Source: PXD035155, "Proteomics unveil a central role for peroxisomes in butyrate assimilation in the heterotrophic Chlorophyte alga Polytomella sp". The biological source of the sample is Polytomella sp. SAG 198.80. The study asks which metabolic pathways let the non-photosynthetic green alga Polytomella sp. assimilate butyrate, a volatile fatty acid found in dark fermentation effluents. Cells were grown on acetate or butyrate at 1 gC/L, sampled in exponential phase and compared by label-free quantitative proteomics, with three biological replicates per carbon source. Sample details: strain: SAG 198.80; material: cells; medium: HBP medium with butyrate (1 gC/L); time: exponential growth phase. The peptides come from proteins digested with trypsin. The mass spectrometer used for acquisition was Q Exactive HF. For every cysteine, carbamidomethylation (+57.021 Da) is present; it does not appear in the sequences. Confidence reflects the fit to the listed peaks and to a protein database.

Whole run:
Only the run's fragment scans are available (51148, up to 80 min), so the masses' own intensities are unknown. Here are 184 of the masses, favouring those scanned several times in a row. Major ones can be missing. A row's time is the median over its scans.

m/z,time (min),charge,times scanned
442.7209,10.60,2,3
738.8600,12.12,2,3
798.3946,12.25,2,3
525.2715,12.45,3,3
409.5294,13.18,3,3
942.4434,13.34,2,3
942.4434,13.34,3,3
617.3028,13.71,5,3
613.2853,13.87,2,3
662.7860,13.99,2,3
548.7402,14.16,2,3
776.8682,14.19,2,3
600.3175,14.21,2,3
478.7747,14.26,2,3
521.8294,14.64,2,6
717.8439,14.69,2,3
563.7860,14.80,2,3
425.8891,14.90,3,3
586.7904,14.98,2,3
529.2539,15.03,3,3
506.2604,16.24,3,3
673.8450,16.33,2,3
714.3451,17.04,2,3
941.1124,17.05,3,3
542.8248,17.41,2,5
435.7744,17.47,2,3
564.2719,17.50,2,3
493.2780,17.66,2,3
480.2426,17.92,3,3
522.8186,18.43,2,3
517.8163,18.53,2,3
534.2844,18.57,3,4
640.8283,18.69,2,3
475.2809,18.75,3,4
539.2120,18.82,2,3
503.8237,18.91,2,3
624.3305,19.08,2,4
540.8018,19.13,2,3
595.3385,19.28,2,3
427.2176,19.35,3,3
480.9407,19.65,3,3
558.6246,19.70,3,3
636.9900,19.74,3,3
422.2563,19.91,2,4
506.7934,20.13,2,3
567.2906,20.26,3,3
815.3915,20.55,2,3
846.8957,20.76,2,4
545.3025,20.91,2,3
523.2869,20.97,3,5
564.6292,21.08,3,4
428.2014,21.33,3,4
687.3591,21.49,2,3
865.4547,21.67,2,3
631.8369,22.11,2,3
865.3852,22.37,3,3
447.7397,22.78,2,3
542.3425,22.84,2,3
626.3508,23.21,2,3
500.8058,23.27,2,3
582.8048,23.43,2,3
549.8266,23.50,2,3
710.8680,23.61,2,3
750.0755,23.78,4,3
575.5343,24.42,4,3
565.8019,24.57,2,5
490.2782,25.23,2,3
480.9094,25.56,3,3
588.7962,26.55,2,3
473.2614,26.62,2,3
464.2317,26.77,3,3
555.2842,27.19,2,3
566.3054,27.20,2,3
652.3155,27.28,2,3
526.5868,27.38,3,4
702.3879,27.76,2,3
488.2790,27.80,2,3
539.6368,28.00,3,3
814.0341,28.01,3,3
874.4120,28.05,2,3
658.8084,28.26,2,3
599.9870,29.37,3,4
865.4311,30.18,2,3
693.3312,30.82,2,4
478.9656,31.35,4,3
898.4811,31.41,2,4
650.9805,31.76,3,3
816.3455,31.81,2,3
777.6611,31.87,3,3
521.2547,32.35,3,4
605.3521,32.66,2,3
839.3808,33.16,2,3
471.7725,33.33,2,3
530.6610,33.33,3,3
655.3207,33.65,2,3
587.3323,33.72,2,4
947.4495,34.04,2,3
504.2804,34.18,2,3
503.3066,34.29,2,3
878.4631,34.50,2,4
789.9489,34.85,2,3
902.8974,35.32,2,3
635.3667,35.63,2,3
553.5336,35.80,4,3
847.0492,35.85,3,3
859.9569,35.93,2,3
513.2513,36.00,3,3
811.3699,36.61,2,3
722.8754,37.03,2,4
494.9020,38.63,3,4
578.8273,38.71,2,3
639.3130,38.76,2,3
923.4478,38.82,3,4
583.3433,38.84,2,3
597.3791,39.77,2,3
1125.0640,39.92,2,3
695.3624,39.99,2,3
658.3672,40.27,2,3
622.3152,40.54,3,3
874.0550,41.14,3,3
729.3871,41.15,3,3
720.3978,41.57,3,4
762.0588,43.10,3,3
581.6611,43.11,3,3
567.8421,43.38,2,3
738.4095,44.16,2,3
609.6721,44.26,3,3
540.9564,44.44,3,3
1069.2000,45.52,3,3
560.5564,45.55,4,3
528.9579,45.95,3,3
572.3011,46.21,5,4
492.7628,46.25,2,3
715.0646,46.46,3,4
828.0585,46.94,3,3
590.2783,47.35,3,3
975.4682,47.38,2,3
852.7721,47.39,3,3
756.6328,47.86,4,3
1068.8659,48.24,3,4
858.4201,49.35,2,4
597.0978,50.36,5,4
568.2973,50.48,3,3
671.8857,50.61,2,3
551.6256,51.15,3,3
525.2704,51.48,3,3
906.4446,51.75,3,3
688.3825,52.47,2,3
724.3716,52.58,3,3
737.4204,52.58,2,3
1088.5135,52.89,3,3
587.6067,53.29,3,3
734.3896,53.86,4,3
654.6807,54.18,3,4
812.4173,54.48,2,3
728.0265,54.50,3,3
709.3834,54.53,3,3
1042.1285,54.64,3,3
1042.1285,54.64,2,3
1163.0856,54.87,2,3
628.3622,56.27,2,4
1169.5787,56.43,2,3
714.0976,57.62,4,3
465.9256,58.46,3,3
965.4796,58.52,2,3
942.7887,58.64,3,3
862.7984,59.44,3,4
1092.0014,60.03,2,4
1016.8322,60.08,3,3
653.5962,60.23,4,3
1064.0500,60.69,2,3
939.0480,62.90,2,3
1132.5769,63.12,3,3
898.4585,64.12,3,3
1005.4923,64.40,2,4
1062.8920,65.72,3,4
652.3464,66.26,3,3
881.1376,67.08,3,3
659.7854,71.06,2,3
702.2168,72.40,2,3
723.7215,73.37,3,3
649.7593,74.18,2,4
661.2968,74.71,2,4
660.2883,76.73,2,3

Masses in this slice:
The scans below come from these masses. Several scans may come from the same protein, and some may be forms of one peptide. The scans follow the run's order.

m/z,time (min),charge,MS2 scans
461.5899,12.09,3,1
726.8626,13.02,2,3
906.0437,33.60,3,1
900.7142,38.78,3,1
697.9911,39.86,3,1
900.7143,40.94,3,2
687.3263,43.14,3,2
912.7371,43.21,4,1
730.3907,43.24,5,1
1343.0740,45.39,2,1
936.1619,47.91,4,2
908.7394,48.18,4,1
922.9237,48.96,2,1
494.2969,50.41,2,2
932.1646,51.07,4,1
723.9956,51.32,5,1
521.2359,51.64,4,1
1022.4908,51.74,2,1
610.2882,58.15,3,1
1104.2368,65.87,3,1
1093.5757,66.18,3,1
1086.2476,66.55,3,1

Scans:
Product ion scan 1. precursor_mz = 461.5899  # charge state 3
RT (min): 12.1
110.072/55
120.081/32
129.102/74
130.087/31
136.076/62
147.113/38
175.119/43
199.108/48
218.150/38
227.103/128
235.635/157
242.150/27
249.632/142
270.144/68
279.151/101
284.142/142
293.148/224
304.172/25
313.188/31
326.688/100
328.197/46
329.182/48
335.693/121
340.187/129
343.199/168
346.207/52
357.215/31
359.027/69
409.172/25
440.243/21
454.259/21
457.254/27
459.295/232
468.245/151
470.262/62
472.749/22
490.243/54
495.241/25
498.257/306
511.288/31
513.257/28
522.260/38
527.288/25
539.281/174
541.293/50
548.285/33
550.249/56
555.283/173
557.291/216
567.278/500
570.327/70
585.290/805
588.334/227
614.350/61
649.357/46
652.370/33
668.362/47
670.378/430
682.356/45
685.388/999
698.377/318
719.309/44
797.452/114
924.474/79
Peaks accounted for:
  147.113 y1 +K
  218.150 y2 +A
  346.207 y3 +Q
  459.295 y4 +L
  588.334 y5 +E
  685.388 y6 +P
  343.199 y6(2+)
  304.172 b2 +FR
  498.257 b4 +GH
  249.632 b4(2+)
  585.290 b5 +S
  293.148 b5(2+)
  698.377 b6 +I
  924.474 b8 +PE
  129.102 y1-18
  130.087 y1-17
  328.197 y3-18
  329.182 y3-17
  570.327 y5-18
  668.362 y6-17
  567.278 b5-18
  284.142 b5-18(2+)
  470.262 a4
  557.291 a5
  670.378 a6
  199.108 internal-PE-28
  227.103 internal-PE
  242.150 internal-LQ
  313.188 internal-LQA
  340.187 internal-IPE
  468.245 internal-PELQ
  539.281 internal-PELQA
  110.072 immonium H
  120.081 immonium F
Call: FRGHSIPELQAK (confidence 99%)

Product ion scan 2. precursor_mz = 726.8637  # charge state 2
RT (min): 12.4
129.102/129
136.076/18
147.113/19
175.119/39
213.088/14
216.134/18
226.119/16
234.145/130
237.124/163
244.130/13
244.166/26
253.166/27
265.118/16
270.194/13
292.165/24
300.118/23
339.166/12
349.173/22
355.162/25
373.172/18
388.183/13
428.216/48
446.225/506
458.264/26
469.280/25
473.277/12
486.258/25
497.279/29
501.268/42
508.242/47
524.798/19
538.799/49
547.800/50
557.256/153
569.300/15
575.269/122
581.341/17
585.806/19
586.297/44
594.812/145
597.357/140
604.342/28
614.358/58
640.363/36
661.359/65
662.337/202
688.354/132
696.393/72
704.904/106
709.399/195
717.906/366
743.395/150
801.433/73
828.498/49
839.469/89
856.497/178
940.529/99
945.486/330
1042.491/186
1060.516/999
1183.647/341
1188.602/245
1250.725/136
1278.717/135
Peaks accounted for:
  147.113 y1 +K
  234.145 y2 +S
  349.173 y3 +D
  446.225 y4 +P
  575.269 y5 +E
  688.354 y6 +I
  801.433 y7 +I
  945.486 y9 +GS
  1060.516 y10 +N[+0.9840]
  1188.602 y11 +K
  594.812 y11(2+)
  265.118 b2 +TY
  508.242 b4 +KN[+0.9840]
  129.102 y1-18
  216.134 y2-18
  428.216 y4-18
  557.256 y5-18
  1042.491 y10-18
  585.806 y11-18(2+)
  586.297 y11-17(2+)
  237.124 a2
  213.088 internal-PD
  244.130 internal-KN[+0.9840]
  292.165 internal-YK
  300.118 internal-PDS
  373.172 internal-N[+0.9840]GSI
  388.183 internal-KN[+0.9840]GS
  136.076 immonium Y
Call: TYKN[+0.9840]GSIIEPDSK (confidence 99%)

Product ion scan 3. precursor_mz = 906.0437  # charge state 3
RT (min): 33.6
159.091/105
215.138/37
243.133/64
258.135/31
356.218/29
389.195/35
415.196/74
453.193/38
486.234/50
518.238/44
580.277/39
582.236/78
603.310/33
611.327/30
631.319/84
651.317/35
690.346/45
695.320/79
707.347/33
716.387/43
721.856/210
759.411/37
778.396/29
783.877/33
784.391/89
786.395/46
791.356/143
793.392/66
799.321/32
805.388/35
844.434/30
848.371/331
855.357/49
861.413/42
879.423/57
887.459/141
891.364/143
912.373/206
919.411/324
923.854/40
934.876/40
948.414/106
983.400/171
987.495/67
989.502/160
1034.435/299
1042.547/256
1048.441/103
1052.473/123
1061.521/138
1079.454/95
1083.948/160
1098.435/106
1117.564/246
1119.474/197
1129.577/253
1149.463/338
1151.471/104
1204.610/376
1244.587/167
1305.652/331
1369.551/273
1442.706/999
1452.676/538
Peaks accounted for:
  453.193 y3 +M[+15.9949]MR
  582.236 y4 +E
  695.320 y5 +I
  855.357 y6 +C
  912.373 y7 +G
  983.400 y8 +A
  1098.435 y9 +D
  1151.471 y20(2+)
  415.196 b3 +LDW
  486.234 b4 +A
  784.391 b7 +ANL
  389.195 y3-64
  518.238 y4-64
  631.319 y5-64
  791.356 y6-64
  848.371 y7-64
  919.411 y8-64
  1034.435 y9-64
  1149.463 y10-64
  1369.551 y12-64
  1119.474 y20-64(2+)
  159.091 immonium W
Call: LDWAANLSHQM[+15.9949]GYDDAGCIEM[+15.9949]MR (confidence 45%); LDWAANLSHQM[+15.9949]GYDDAGCIEMM[+15.9949]R (confidence 40%)

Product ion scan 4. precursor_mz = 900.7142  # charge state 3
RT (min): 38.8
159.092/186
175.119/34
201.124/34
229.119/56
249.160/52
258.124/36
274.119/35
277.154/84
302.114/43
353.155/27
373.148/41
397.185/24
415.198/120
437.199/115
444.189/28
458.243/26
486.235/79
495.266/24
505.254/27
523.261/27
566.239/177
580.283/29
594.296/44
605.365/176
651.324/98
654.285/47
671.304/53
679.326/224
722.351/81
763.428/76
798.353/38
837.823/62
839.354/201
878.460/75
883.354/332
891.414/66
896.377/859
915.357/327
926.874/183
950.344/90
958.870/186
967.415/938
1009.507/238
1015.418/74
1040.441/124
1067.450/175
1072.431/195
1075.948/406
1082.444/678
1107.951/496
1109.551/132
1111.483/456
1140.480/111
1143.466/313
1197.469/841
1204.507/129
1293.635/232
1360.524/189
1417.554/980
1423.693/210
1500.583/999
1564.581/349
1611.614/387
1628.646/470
Peaks accounted for:
  175.119 y1 +R
  437.199 y3 +MM
  566.239 y4 +E
  679.326 y5 +I
  839.354 y6 +C
  896.377 y7 +G
  967.415 y8 +A
  1082.444 y9 +D
  1197.469 y10 +D
  1360.524 y11 +Y
  1417.554 y12 +G
  1564.581 y13 +M[+15.9949]
  915.357 y15(2+) +HQ
  958.870 y16(2+) +S
  1015.418 y17(2+) +L
  1072.431 y18(2+) +N
  1107.951 y19(2+) +A
  1143.466 y20(2+) +A
  229.119 b2 +LD
  415.198 b3 +W
  486.235 b4 +A
  671.304 b6 +AN
  1500.583 y13-64
  1628.646 y14-64
  837.823 y14-18(2+)
  883.354 y15-64(2+)
  926.874 y16-64(2+)
  1040.441 y18-64(2+)
  1075.948 y19-64(2+)
  397.185 b3-18
  654.285 b6-17
  201.124 a2
  258.124 internal-WA
  274.119 internal-DW-28
  302.114 internal-DW
  353.155 internal-SHQ
  373.148 internal-DWA
  444.189 internal-DWAA
  159.092 immonium W
Call: LDWAANLSHQM[+15.9949]GYDDAGCIEMMR (confidence 99%)

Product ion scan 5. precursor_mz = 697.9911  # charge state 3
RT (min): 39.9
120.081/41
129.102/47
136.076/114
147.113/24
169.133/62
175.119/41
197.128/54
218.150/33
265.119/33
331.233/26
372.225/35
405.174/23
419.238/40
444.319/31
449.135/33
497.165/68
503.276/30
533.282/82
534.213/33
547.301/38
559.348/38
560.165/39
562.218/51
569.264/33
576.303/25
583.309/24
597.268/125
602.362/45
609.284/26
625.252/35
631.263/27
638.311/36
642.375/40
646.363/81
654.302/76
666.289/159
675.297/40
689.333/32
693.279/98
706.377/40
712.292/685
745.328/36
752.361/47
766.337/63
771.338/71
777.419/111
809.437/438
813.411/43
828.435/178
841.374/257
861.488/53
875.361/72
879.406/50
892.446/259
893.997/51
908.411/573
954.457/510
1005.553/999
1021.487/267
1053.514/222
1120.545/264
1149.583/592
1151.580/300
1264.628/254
Peaks accounted for:
  147.113 y1 +K
  218.150 y2 +A
  331.233 y3 +I
  444.319 y4 +L
  559.348 y5 +D
  706.377 y6 +M[+15.9949]
  777.419 y7 +A
  892.446 y8 +D
  1021.487 y9 +E
  597.268 b4
  712.292 b5 +D
  405.174 b6(2+) +P
  908.411 b7 +V
  129.102 y1-18
  449.135 internal-DAM[+15.9949]D
  497.165 internal-YW[+31.9898]D
  675.297 internal-PVYEDA
  136.076 immonium Y
Call: SKYW[+31.9898]DPVYEDAM[+15.9949]DLIAK (confidence 85%); another sequence or form (confidence 15%)

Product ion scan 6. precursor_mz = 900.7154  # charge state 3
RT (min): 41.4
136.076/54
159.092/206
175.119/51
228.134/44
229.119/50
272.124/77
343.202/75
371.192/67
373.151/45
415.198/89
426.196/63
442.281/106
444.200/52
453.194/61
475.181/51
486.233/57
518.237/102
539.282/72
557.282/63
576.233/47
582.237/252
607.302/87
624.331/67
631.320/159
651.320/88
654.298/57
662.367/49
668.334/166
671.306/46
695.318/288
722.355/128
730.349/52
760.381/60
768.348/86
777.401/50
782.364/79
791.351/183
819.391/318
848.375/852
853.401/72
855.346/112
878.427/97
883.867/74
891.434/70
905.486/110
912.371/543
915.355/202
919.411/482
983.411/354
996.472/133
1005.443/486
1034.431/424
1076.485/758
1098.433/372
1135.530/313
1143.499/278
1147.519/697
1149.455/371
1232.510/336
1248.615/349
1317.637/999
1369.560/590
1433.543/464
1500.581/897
Peaks accounted for:
  175.119 y1 +R
  453.194 y3 +MM[+15.9949]
  582.237 y4 +E
  695.318 y5 +I
  855.346 y6 +C
  912.371 y7 +G
  983.411 y8 +A
  1098.433 y9 +D
  1433.543 y12 +GYD
  915.355 y15(2+) +HQM
  229.119 b2 +LD
  415.198 b3 +W
  486.233 b4 +A
  671.306 b6 +AN
  518.237 y4-64
  631.320 y5-64
  791.351 y6-64
  848.375 y7-64
  919.411 y8-64
  1034.431 y9-64
  1500.581 y13-64
  373.151 internal-DWA
  136.076 immonium Y
  159.092 immonium W
Call: LDWAANLSHQMGYDDAGCIEMM[+15.9949]R (confidence 50%); LDWAANLSHQMGYDDAGCIEM[+15.9949]MR (confidence 50%)

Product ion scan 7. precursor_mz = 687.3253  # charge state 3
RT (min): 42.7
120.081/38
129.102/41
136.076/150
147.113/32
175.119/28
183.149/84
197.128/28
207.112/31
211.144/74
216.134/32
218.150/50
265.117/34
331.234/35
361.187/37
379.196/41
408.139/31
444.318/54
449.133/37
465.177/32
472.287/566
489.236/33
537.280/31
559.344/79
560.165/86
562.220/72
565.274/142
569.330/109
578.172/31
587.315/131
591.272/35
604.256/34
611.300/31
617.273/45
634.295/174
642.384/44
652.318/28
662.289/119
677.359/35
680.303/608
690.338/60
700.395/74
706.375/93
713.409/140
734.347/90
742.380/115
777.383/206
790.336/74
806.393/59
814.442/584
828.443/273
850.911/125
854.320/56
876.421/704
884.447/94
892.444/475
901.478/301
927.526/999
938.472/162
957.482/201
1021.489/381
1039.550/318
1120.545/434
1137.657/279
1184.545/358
Compared with scan 5, this peptide measures about 32.00 Da lighter. Shared peaks include scan 5's y1, y2, y3, y4, y5, y6, y8 and y9. Moved by the same mass: that scan's b4 to 565.274, b5 to 680.303, b7 to 876.421.
Peaks accounted for:
  147.113 y1 +K
  218.150 y2 +A
  331.234 y3 +I
  444.318 y4 +L
  559.344 y5 +D
  706.375 y6 +M[+15.9949]
  892.444 y8 +DA
  1021.489 y9 +E
  1184.545 y10 +Y
  216.134 b2 +SK
  379.196 b3 +Y
  565.274 b4 +W
  680.303 b5 +D
  876.421 b7 +PV
  129.102 y1-18
  642.384 y6-64
  828.443 y8-64
  957.482 y9-64
  1120.545 y10-64
  361.187 b3-18
  662.289 b5-18
  537.280 a4
  408.139 internal-YED
  449.133 internal-DAM[+15.9949]D
  465.177 internal-YWD
  489.236 internal-PVYE
  136.076 immonium Y
Call: SKYWDPVYEDAM[+15.9949]DLIAK (confidence 99%)

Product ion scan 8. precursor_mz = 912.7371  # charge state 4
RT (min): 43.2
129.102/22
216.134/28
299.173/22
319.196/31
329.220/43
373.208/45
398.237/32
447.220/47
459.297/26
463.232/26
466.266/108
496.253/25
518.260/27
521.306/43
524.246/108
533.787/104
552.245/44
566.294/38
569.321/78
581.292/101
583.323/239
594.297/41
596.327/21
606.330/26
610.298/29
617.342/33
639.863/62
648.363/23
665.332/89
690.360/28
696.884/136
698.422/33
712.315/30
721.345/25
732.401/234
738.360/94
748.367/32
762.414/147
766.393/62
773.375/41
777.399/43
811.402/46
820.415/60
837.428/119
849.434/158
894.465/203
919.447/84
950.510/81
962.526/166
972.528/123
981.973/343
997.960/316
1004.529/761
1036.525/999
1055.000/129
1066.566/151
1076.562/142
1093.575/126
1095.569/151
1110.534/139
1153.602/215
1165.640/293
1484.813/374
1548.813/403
Peaks accounted for:
  459.297 y4
  606.330 y5 +M[+15.9949]
  762.414 y7 +GV
  962.526 y9 +SI
  1548.813 y14
  1036.525 y19(2+)
  216.134 b2 +SK
  329.220 b3 +I
  1066.566 b9
  533.787 b9(2+)
  1165.640 b10 +V
  583.323 b10(2+)
  639.863 b11(2+) +I
  696.884 b12(2+) +N
  732.401 b13(2+) +A
  129.102 y1-18
  698.422 y7-64
  1484.813 y14-64
  766.393 y14-17(2+)
  1004.529 y19-64(2+)
  299.173 internal-INA
  398.237 internal-VINA
  463.232 internal-PEHV
  524.246 internal-PTSTH
  610.298 internal-PEHVF
  738.360 internal-PEHVFQ
Call: SKIPEHVFQVINALPTSTHPM[+15.9949]TQLSIGVM[+15.9949]ALQK (confidence 90%)

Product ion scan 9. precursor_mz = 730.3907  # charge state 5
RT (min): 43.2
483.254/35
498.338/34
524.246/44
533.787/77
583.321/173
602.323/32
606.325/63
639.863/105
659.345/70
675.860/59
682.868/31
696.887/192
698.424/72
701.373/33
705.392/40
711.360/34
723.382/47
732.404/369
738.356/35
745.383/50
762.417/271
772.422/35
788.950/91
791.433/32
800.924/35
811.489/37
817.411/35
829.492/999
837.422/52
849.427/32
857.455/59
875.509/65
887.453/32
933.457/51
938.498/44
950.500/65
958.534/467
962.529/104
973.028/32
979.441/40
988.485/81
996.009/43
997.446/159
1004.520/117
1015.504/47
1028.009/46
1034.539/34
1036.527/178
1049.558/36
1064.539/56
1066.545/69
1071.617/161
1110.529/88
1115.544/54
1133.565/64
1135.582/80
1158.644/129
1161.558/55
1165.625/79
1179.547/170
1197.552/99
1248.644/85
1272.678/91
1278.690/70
The same neutral mass as scan 8, in a different charge state and at about the same time. Shared peaks include that scan's b10(2+), b11(2+), b12(2+), b13(2+), y5, y7, y9 and y19(2+).
Peaks accounted for:
  606.325 y5
  705.392 y6 +V
  762.417 y7 +G
  875.509 y8 +I
  962.529 y9 +S
  1036.527 y19(2+)
  791.433 b7
  938.498 b8 +F
  533.787 b9(2+) +Q
  1165.625 b10 +V
  583.321 b10(2+)
  639.863 b11(2+) +I
  696.887 b12(2+) +N
  732.404 b13(2+) +A
  788.950 b14(2+) +L
  745.383 y7-17
  1028.009 y19-17(2+)
  1049.558 b9-17
  973.028 b18-18(2+)
  524.246 internal-PTSTH
  738.356 internal-PEHVFQ
Call: SKIPEHVFQVINALPTSTHPM[+15.9949]TQLSIGVM[+15.9949]ALQK (confidence 90%)
Probably co-isolated: SVNSLEPSFPILR, charge 2, m/z 729.90; its peaks: y4 498.338, y7 829.492, y8 958.534, y9 1071.617, y10 1158.644

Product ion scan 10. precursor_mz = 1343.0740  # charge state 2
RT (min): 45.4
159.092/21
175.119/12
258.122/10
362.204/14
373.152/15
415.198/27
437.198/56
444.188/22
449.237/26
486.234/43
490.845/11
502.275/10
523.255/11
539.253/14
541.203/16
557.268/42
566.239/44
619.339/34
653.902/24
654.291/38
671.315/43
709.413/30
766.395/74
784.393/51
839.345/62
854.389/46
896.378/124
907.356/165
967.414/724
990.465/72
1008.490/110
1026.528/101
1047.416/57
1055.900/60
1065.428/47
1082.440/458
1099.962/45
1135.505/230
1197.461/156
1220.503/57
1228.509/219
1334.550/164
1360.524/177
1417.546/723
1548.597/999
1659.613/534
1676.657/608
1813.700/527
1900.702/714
Peaks accounted for:
  175.119 y1 +R
  437.198 y3 +MM
  566.239 y4 +E
  839.345 y6 +CI
  896.378 y7 +G
  967.414 y8 +A
  1082.440 y9 +D
  1197.461 y10 +D
  1360.524 y11 +Y
  1417.546 y12 +G
  1548.597 y13 +M
  1676.657 y14 +Q
  1813.700 y15 +H
  907.356 y15(2+)
  1099.962 y19(2+)
  1228.509 y21(2+) +WA
  415.198 b3 +LDW
  486.234 b4 +A
  557.268 b5 +A
  671.315 b6 +N
  784.393 b7 +L
  1008.490 b9 +SH
  1065.428 y9-17
  1659.613 y14-17
  539.253 b5-18
  654.291 b6-17
  766.395 b7-18
  854.389 b8-17
  990.465 b9-18
  258.122 internal-WA
  373.152 internal-DWA
  444.188 internal-DWAA
  159.092 immonium W
Call: LDWAANLSHQMGYDDAGCIEMMR with an M+1 precursor (confidence 99%)

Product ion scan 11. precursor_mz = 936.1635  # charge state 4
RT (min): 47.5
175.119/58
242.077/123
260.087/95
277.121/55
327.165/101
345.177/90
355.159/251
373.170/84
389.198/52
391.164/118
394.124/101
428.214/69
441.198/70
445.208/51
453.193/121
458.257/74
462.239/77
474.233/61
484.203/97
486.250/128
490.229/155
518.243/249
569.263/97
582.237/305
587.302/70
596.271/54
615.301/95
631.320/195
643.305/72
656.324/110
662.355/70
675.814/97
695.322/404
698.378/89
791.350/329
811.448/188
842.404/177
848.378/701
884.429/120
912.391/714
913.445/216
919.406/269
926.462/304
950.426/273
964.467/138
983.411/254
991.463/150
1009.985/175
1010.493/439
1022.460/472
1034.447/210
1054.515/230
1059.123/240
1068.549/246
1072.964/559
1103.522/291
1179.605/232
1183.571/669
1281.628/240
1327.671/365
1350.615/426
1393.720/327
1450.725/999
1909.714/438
Peaks accounted for:
  175.119 y1 +R
  453.193 y3 +MM[+15.9949]
  582.237 y4 +E
  695.322 y5 +I
  983.411 y8 +AGC
  260.087 b3 +N[+0.9840]GS
  373.170 b4 +I
  486.250 b5 +I
  615.301 b6 +E
  913.445 b17(2+)
  1183.571 b22(2+)
  389.198 y3-64
  518.243 y4-64
  631.320 y5-64
  791.350 y6-64
  848.378 y7-64
  919.406 y8-64
  242.077 b3-18
  355.159 b4-18
  345.177 a4
  458.257 a5
  587.302 a6
  394.124 internal-YDD
  428.214 internal-PDSK
  656.324 internal-PDSKLD
Call: N[+0.9840]GSIIEPDSKLDWAANLSHQMGYDDAGCIEMM[+15.9949]R (confidence 50%); N[+0.9840]GSIIEPDSKLDWAANLSHQMGYDDAGCIEM[+15.9949]MR (confidence 40%)

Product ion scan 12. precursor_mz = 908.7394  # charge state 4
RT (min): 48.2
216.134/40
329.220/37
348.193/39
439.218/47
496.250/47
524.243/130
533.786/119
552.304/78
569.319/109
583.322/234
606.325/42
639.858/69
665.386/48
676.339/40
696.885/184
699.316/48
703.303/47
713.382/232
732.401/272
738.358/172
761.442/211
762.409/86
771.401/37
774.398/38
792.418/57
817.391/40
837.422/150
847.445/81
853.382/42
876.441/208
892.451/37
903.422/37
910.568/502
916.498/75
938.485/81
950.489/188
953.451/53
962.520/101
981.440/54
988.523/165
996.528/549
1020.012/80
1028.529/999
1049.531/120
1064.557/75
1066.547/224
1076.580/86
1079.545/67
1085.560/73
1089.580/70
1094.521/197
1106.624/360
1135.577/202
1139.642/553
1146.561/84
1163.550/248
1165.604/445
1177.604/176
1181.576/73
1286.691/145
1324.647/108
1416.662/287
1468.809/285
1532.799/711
Against scan 9, this peptide measures about 15.99 Da lighter. Shared peaks include scan 9's b9(2+), b10(2+), b11(2+), b12(2+), b13(2+), y5, y7 and y9. Shifted by that mass, divided by the ion's charge: that scan's y19(2+) to 1028.529.
Peaks accounted for:
  606.325 y5
  762.409 y7 +GV
  962.520 y9 +SI
  1532.799 y14
  1028.529 y19(2+)
  1177.604 y22(2+) +NAL
  216.134 b2 +SK
  329.220 b3 +I
  1066.547 b9
  533.786 b9(2+)
  583.322 b10(2+) +V
  639.858 b11(2+) +I
  696.885 b12(2+) +N
  732.401 b13(2+) +A
  1286.691 y12-18
  1468.809 y14-64
  996.528 y19-64(2+)
  1020.012 y19-17(2+)
  1076.580 y20-17(2+)
  1049.531 b9-17
  524.243 internal-PTSTH
  738.358 internal-PEHVFQ
Call: SKIPEHVFQVINALPTSTHPMTQLSIGVM[+15.9949]ALQK (confidence 90%)

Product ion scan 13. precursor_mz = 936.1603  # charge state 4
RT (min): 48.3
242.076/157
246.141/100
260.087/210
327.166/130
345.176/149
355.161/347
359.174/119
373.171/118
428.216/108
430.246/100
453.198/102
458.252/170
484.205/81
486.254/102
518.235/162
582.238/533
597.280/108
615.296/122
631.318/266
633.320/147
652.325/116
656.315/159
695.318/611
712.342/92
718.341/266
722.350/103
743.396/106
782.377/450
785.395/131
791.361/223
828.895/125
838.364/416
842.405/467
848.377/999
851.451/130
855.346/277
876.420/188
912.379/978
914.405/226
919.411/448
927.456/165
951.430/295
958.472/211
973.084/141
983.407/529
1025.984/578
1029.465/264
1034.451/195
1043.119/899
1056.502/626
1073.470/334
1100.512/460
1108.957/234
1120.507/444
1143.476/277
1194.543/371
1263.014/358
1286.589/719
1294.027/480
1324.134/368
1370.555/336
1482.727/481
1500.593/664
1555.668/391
Peaks accounted for:
  453.198 y3 +MM[+15.9949]R
  582.238 y4 +E
  695.318 y5 +I
  855.346 y6 +C
  912.379 y7 +G
  983.407 y8 +A
  1143.476 y20(2+)
  1294.027 y22(2+) +DW
  1043.119 y27(3+)
  260.087 b3 +N[+0.9840]GS
  373.171 b4 +I
  486.254 b5 +I
  615.296 b6 +E
  712.342 b7 +P
  914.405 b9 +DS
  518.235 y4-64
  631.318 y5-64
  848.377 y7-64
  919.411 y8-64
  1500.593 y13-64
  1555.668 y27-17(2+)
  242.076 b3-18
  355.161 b4-18
  597.280 b6-18
  791.361 b15-17(2+)
  345.176 a4
  428.216 internal-PDSK
Call: N[+0.9840]GSIIEPDSKLDWAANLSHQMGYDDAGCIEMM[+15.9949]R (confidence 50%); N[+0.9840]GSIIEPDSKLDWAANLSHQMGYDDAGCIEM[+15.9949]MR (confidence 40%)

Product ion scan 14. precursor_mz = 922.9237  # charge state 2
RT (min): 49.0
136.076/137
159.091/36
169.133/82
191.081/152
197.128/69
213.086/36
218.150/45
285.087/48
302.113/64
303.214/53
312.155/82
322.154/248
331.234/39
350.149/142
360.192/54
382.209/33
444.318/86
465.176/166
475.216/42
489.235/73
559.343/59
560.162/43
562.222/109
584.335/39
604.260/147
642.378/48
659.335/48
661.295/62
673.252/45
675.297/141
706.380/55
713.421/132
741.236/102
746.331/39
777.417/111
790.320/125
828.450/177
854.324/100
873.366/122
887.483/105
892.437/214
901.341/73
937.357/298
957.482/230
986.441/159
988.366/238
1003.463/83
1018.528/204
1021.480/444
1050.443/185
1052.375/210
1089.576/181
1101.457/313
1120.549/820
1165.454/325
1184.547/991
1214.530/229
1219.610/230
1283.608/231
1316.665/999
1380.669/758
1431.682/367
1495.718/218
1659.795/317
Compared with scan 7, this peptide measures about 215.12 Da lighter. Recurring here: that scan's y2, y3, y4, y5, y6, y8, y9 and y10. Moved by the same mass: scan 7's b4 to 350.149 (b2 here), b5 to 465.176 (b3 here), b7 to 661.295 (b5 here).
Peaks accounted for:
  218.150 y2 +AK
  331.234 y3 +I
  444.318 y4 +L
  559.343 y5 +D
  706.380 y6 +M[+15.9949]
  777.417 y7 +A
  892.437 y8 +D
  1021.480 y9 +E
  1184.547 y10 +Y
  1283.608 y11 +V
  1380.669 y12 +P
  350.149 b2 +YW
  465.176 b3 +D
  562.222 b4 +P
  661.295 b5 +V
  642.378 y6-64
  713.421 y7-64
  828.450 y8-64
  957.482 y9-64
  1120.549 y10-64
  1219.610 y11-64
  1316.665 y12-64
  322.154 a2
  312.155 internal-DPV
  360.192 internal-PVY
  475.216 internal-DPVY
  489.235 internal-PVYE
  604.260 internal-PVYED
  675.297 internal-PVYEDA
  136.076 immonium Y
  159.091 immonium W
Call: YWDPVYEDAM[+15.9949]DLIAK (confidence 99%)

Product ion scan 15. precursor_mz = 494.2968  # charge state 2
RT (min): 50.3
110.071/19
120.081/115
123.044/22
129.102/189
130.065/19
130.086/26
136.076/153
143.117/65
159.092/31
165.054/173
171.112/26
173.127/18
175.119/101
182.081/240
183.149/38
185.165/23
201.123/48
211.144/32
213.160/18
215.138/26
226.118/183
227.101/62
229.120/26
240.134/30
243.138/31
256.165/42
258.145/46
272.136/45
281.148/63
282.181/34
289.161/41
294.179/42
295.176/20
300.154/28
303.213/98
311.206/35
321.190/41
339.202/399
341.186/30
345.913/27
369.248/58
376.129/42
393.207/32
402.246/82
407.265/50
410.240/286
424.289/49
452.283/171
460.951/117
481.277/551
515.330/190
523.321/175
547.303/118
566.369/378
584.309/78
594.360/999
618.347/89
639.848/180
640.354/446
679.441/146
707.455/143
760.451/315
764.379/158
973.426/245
Peaks accounted for:
  182.081 y1 +Y
  281.148 y2 +V
  211.144 b2 +LP
  339.202 b3 +Q
  452.283 b4 +L
  523.321 b5 +A
  594.360 b6 +A
  321.190 b3-18
  183.149 a2
  311.206 a3
  424.289 a4
  566.369 a6
  256.165 internal-LAA
  369.248 internal-LAAI
  410.240 internal-PQLA
  481.277 internal-PQLAA
  136.076 immonium Y
Call: LPQLAAIVY (confidence 99%)

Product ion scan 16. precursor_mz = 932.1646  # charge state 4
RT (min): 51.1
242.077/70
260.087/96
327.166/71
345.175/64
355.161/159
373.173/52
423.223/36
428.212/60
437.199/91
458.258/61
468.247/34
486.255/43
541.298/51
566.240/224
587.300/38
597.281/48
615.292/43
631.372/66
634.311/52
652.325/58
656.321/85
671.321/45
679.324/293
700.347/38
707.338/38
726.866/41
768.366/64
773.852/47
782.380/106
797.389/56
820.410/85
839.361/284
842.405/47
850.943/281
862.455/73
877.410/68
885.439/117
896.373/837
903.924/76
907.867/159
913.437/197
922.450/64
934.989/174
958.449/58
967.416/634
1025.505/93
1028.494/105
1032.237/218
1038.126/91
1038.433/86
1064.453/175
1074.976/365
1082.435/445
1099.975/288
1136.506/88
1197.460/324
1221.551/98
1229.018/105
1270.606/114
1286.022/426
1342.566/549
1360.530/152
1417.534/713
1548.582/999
Against scan 4, the neutral mass is about 1025.51 Da heavier. Recurring here: scan 4's y5, y6, y7, y8, y9, y10, y11 and y12.
Peaks accounted for:
  437.199 y3 +MMR
  566.240 y4 +E
  679.324 y5 +I
  839.361 y6 +C
  896.373 y7 +G
  967.416 y8 +A
  1082.435 y9 +D
  1197.460 y10 +D
  1360.530 y11 +Y
  1417.534 y12 +G
  1548.582 y13 +M
  1064.453 y18(2+)
  1099.975 y19(2+) +A
  1286.022 y22(2+) +DWA
  1342.566 y23(2+) +L
  260.087 b3 +N[+0.9840]GS
  373.173 b4 +I
  486.255 b5 +I
  615.292 b6 +E
  1270.606 b12
  913.437 b17(2+)
  1025.505 b19(2+) +SH
  242.077 b3-18
  355.161 b4-18
  468.247 b5-18
  597.281 b6-18
  345.175 a4
  458.258 a5
  587.300 a6
  428.212 internal-PDSK
  541.298 internal-PDSKL
  656.321 internal-PDSKLD
Call: N[+0.9840]GSIIEPDSKLDWAANLSHQMGYDDAGCIEMMR (confidence 95%)

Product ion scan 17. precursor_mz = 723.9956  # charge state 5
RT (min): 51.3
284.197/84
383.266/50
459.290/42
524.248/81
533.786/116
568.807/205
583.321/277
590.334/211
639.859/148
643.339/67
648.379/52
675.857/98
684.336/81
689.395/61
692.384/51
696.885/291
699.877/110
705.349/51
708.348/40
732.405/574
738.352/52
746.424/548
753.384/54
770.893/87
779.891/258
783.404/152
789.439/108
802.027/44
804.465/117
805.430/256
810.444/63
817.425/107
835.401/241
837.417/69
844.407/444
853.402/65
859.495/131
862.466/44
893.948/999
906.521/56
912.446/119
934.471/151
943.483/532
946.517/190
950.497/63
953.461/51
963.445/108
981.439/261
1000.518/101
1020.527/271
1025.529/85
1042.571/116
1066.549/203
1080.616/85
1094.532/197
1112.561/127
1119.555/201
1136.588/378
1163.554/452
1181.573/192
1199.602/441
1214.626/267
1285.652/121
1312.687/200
Compared with scan 12, this peptide measures about 15.99 Da lighter. Shared peaks include that scan's b9, b9(2+), b10(2+), b11(2+), b12(2+) and b13(2+). Moved by the same mass, divided by the ion's charge: that scan's y5 to 590.334, y7 to 746.424, y19(2+) to 1020.527.
Peaks accounted for:
  459.290 y4
  590.334 y5 +M
  689.395 y6 +V
  746.424 y7 +G
  859.495 y8 +I
  1020.527 y19(2+)
  692.384 b6
  1066.549 b9 +VFQ
  533.786 b9(2+)
  583.321 b10(2+) +V
  639.859 b11(2+) +I
  696.885 b12(2+) +N
  732.405 b13(2+) +A
  524.248 internal-PTSTH
  738.352 internal-PEHVFQ
Call: SKIPEHVFQVINALPTSTHPMTQLSIGVMALQK (confidence 90%)

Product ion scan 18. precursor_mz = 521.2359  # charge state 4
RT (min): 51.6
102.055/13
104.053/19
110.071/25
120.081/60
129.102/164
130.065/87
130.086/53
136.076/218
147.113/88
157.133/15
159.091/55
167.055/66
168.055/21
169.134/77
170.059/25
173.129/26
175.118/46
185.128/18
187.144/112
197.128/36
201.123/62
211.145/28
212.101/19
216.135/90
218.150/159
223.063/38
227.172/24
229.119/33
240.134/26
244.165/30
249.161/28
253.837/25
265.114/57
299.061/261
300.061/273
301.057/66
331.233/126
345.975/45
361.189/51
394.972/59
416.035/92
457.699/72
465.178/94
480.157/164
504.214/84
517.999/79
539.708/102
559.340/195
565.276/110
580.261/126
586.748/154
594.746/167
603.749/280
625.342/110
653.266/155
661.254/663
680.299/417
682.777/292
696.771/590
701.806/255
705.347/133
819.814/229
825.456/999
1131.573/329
Compared with scan 7, the neutral mass is about 21.96 Da heavier. Shared peaks include that scan's b2, b4, b5, y1, y2, y3 and y5.
Peaks accounted for:
  147.113 y1 +K
  218.150 y2 +A
  331.233 y3 +I
  559.340 y5 +DL
  701.806 y12(2+)
  216.135 b2 +SK
  565.276 b4 +YW
  680.299 b5 +D
  603.749 b9(2+)
  661.254 b10(2+) +D
  696.771 b11(2+) +A
  819.814 b13(2+) +MD
  129.102 y1-18
  130.086 y1-17
  201.123 y2-17
  361.189 b3-18
  594.746 b9-18(2+)
  157.133 internal-IA-28
  169.134 internal-PV-28
  185.128 internal-IA
  197.128 internal-PV
  229.119 internal-DL
  465.178 internal-YWD
  104.053 immonium M
  136.076 immonium Y
  159.091 immonium W
Call: SKYWDPVYEDAMDLIAK with a calcium ion in place of two protons (+37.947 Da) (unlocalised) (confidence 90%)

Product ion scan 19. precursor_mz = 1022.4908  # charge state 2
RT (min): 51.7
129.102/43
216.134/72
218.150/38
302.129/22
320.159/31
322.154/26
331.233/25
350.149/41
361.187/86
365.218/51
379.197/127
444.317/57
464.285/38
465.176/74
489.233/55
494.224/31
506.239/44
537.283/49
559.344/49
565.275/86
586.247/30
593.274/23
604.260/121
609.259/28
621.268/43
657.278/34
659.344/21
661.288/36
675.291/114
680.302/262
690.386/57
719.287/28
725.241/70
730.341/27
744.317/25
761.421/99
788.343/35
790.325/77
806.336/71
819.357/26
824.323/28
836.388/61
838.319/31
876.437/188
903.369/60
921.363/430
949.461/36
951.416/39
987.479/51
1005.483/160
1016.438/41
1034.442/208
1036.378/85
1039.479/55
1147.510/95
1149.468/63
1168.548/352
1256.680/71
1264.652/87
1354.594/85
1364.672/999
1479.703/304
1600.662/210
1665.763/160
Compared with scan 7, the neutral mass is about 15.99 Da lighter. Recurring here: scan 7's b2, b3, b4, b5, y2, y3, y4 and y5. Shifted by that mass: scan 7's y6 to 690.386, y9 to 1005.483.
Peaks accounted for:
  218.150 y2 +AK
  331.233 y3 +I
  444.317 y4 +L
  559.344 y5 +D
  690.386 y6 +M
  761.421 y7 +A
  1005.483 y9 +ED
  1364.672 y12 +PVY
  1479.703 y13 +D
  216.134 b2 +SK
  379.197 b3 +Y
  565.275 b4 +W
  680.302 b5 +D
  1039.479 b8 +PVY
  1354.594 b11 +EDA
  1600.662 b13 +MD
  129.102 y1-18
  987.479 y9-18
  361.187 b3-18
  537.283 a4
  322.154 internal-YW-28
  350.149 internal-YW
  465.176 internal-YWD
  489.233 internal-PVYE
  593.274 internal-KYWD
  604.260 internal-PVYED
Call: SKYWDPVYEDAMDLIAK (confidence 99%)

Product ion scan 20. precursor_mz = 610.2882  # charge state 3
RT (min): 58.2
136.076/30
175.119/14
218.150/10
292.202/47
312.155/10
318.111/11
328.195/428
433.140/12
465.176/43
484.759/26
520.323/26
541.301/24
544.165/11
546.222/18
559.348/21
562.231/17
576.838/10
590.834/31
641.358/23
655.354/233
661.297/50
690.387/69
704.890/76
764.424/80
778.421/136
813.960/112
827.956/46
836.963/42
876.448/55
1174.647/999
Compared with scan 14, this peptide measures about 15.99 Da lighter. The peaks in common include that scan's b3, b4, b5, y2 and y5. Moved by the same mass: scan 14's y6 to 690.387, y8 to 876.448.
Peaks accounted for:
  218.150 y2 +AK
  559.348 y5 +DLI
  690.387 y6 +M
  876.448 y8 +DA
  465.176 b3 +YWD
  562.231 b4 +P
  661.297 b5 +V
  136.076 immonium Y
Call: YWDPVYEDAMDLIAK (confidence 90%)

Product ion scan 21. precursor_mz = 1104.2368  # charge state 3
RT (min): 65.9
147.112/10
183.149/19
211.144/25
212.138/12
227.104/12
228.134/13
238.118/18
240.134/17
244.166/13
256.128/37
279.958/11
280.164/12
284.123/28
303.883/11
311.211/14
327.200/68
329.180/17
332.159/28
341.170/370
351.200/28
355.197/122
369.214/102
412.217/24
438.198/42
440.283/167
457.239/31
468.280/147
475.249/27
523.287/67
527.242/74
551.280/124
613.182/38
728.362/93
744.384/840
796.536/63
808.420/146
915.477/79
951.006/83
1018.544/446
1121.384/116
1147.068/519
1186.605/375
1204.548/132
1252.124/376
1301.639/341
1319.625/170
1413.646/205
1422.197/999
Peaks accounted for:
  147.112 y1 +K
  475.249 y4 +EQA
  744.384 y7 +PTA
  1186.605 y11
  1147.068 y20(2+)
  1252.124 y22(2+) +PI
  1422.197 y26(2+)
  211.144 b2 +LP
  369.214 b4 +SA
  468.280 b5 +V
  808.420 b9
  1018.544 b11 +PI
  329.180 y3-17
  457.239 y4-18
  280.164 b3-18
  351.200 b4-18
  183.149 a2
  440.283 a5
  227.104 internal-EP
  228.134 internal-QV
  238.118 internal-PSA-18
  256.128 internal-PSA
  284.123 internal-GEP
  355.197 internal-PSAV
  438.198 internal-PGGEP
  527.242 internal-PTAEQ
  551.280 internal-PGGEPI
Call: LPSAVPGGEPIPEGLLWLLM[+15.9949]TNQVPTAEQAK with a potassium ion in place of a proton (+37.956 Da) (unlocalised) (confidence 35%); another sequence or form (confidence 65%)

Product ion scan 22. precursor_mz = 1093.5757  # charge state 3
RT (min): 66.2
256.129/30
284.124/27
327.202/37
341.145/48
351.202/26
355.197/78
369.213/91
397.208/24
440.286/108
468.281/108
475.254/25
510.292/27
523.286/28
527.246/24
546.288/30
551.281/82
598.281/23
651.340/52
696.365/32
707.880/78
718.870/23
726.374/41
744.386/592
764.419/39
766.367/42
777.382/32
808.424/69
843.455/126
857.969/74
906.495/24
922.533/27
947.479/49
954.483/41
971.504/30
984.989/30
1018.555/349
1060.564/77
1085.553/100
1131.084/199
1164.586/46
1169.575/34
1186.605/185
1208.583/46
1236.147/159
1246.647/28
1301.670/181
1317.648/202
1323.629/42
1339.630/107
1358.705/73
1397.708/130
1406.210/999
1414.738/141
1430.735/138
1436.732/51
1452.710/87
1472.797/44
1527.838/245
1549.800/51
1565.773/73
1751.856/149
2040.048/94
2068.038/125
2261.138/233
Peaks accounted for: no assignments
Call: none found

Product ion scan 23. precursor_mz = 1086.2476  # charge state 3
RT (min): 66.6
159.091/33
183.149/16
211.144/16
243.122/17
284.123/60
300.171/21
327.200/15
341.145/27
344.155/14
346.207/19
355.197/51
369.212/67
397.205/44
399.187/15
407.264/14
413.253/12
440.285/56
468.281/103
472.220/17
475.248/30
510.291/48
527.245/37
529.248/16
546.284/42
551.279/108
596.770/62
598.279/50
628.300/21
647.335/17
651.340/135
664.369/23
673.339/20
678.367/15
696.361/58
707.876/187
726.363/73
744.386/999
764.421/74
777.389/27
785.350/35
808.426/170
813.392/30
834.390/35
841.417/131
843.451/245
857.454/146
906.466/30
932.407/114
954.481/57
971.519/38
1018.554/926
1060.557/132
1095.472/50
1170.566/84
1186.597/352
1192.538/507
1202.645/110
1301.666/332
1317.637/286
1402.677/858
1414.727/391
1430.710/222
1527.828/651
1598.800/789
Peaks accounted for:
  346.207 y3 +QAK
  475.248 y4 +E
  546.284 y5 +A
  647.335 y6 +T
  744.386 y7 +P
  843.451 y8 +V
  971.519 y9 +Q
  1186.597 y11 +TN
  1317.637 y12 +M
  1430.710 y13 +L
  211.144 b2 +LP
  369.212 b4 +SA
  468.281 b5 +V
  808.426 b9
  1018.554 b11 +PI
  1301.666 b14 +PEG
  1527.828 b16 +LL
  954.481 y9-17
  183.149 a2
  440.285 a5
  284.123 internal-GEP
  300.171 internal-LW
  341.145 internal-PGGE
  344.155 internal-TNQ
  355.197 internal-PSAV
  397.205 internal-GEPI
  399.187 internal-PTAE
  413.253 internal-LLW
  510.291 internal-PEGLL
  527.245 internal-PTAEQ
  551.279 internal-PGGEPI
  598.279 internal-PTAEQA
  159.091 immonium W
Call: LPSAVPGGEPIPEGLLWLLMTNQVPTAEQAK (confidence 95%)

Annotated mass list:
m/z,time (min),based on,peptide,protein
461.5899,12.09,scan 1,FRGHSIPELQAK,Citrate synthase (A0A6U0X887)
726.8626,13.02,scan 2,TYKN[+0.9840]GSIIEPDSK,Citrate synthase (A0A6U0X887)
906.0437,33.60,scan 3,LDWAANLSHQM[+15.9949]GYDDAGCIEM[+15.9949]MR (site uncertain),Citrate synthase (A0A6U0X887)
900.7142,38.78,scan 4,LDWAANLSHQM[+15.9949]GYDDAGCIEMMR,Citrate synthase (A0A6U0X887)
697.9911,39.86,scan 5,SKYW[+31.9898]DPVYEDAM[+15.9949]DLIAK,Citrate synthase (A0A6U0X887)
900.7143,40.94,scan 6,LDWAANLSHQMGYDDAGCIEMM[+15.9949]R (site uncertain),Citrate synthase (A0A6U0X887)
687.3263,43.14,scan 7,SKYWDPVYEDAM[+15.9949]DLIAK,Citrate synthase (A0A6U0X887)
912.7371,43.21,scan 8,SKIPEHVFQVINALPTSTHPM[+15.9949]TQLSIGVM[+15.9949]ALQK,Citrate synthase (A0A6U0X887)
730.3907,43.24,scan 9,SKIPEHVFQVINALPTSTHPM[+15.9949]TQLSIGVM[+15.9949]ALQK,Citrate synthase (A0A6U0X887)
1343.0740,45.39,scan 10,LDWAANLSHQMGYDDAGCIEMMR with an M+1 precursor,Citrate synthase (A0A6U0X887)
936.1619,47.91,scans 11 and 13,N[+0.9840]GSIIEPDSKLDWAANLSHQMGYDDAGCIEMM[+15.9949]R (site uncertain),Citrate synthase (A0A6U0X887)
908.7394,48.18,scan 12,SKIPEHVFQVINALPTSTHPMTQLSIGVM[+15.9949]ALQK,Citrate synthase (A0A6U0X887)
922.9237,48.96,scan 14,YWDPVYEDAM[+15.9949]DLIAK,Citrate synthase (A0A6U0X887)
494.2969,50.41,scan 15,LPQLAAIVY,Citrate synthase (A0A6U0X887)
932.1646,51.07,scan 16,N[+0.9840]GSIIEPDSKLDWAANLSHQMGYDDAGCIEMMR,Citrate synthase (A0A6U0X887)
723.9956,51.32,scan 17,SKIPEHVFQVINALPTSTHPMTQLSIGVMALQK,Citrate synthase (A0A6U0X887)
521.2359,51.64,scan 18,"SKYWDPVYEDAMDLIAK and a calcium ion in place of two protons (+37.947 Da), position not fixed by the fragments",Citrate synthase (A0A6U0X887)
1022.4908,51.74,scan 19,SKYWDPVYEDAMDLIAK,Citrate synthase (A0A6U0X887)
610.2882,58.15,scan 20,YWDPVYEDAMDLIAK,Citrate synthase (A0A6U0X887)
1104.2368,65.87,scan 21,"LPSAVPGGEPIPEGLLWLLM[+15.9949]TNQVPTAEQAK and a potassium ion in place of a proton (+37.956 Da), position not fixed by the fragments (only a guess)","Citrate synthase (A0A6U0X887), if the peptide is right"
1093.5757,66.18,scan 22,unknown,-
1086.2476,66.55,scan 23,LPSAVPGGEPIPEGLLWLLMTNQVPTAEQAK,Citrate synthase (A0A6U0X887)

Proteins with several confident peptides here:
- Scans 1, 2, 3, 4, 5, 6, 7, 8, 9, 10, 11, 12, 13, 14, 15, 16, 17, 18, 19, 20 and 23: 9 peptides of Citrate synthase (PPAR00522_LOCUS15355, A0A6U0X887, Polytomella parva). These scans cover residues 95-137, 147-179, 194-219 and 222-257 of its 463 residues. Scan 21 may belong here too.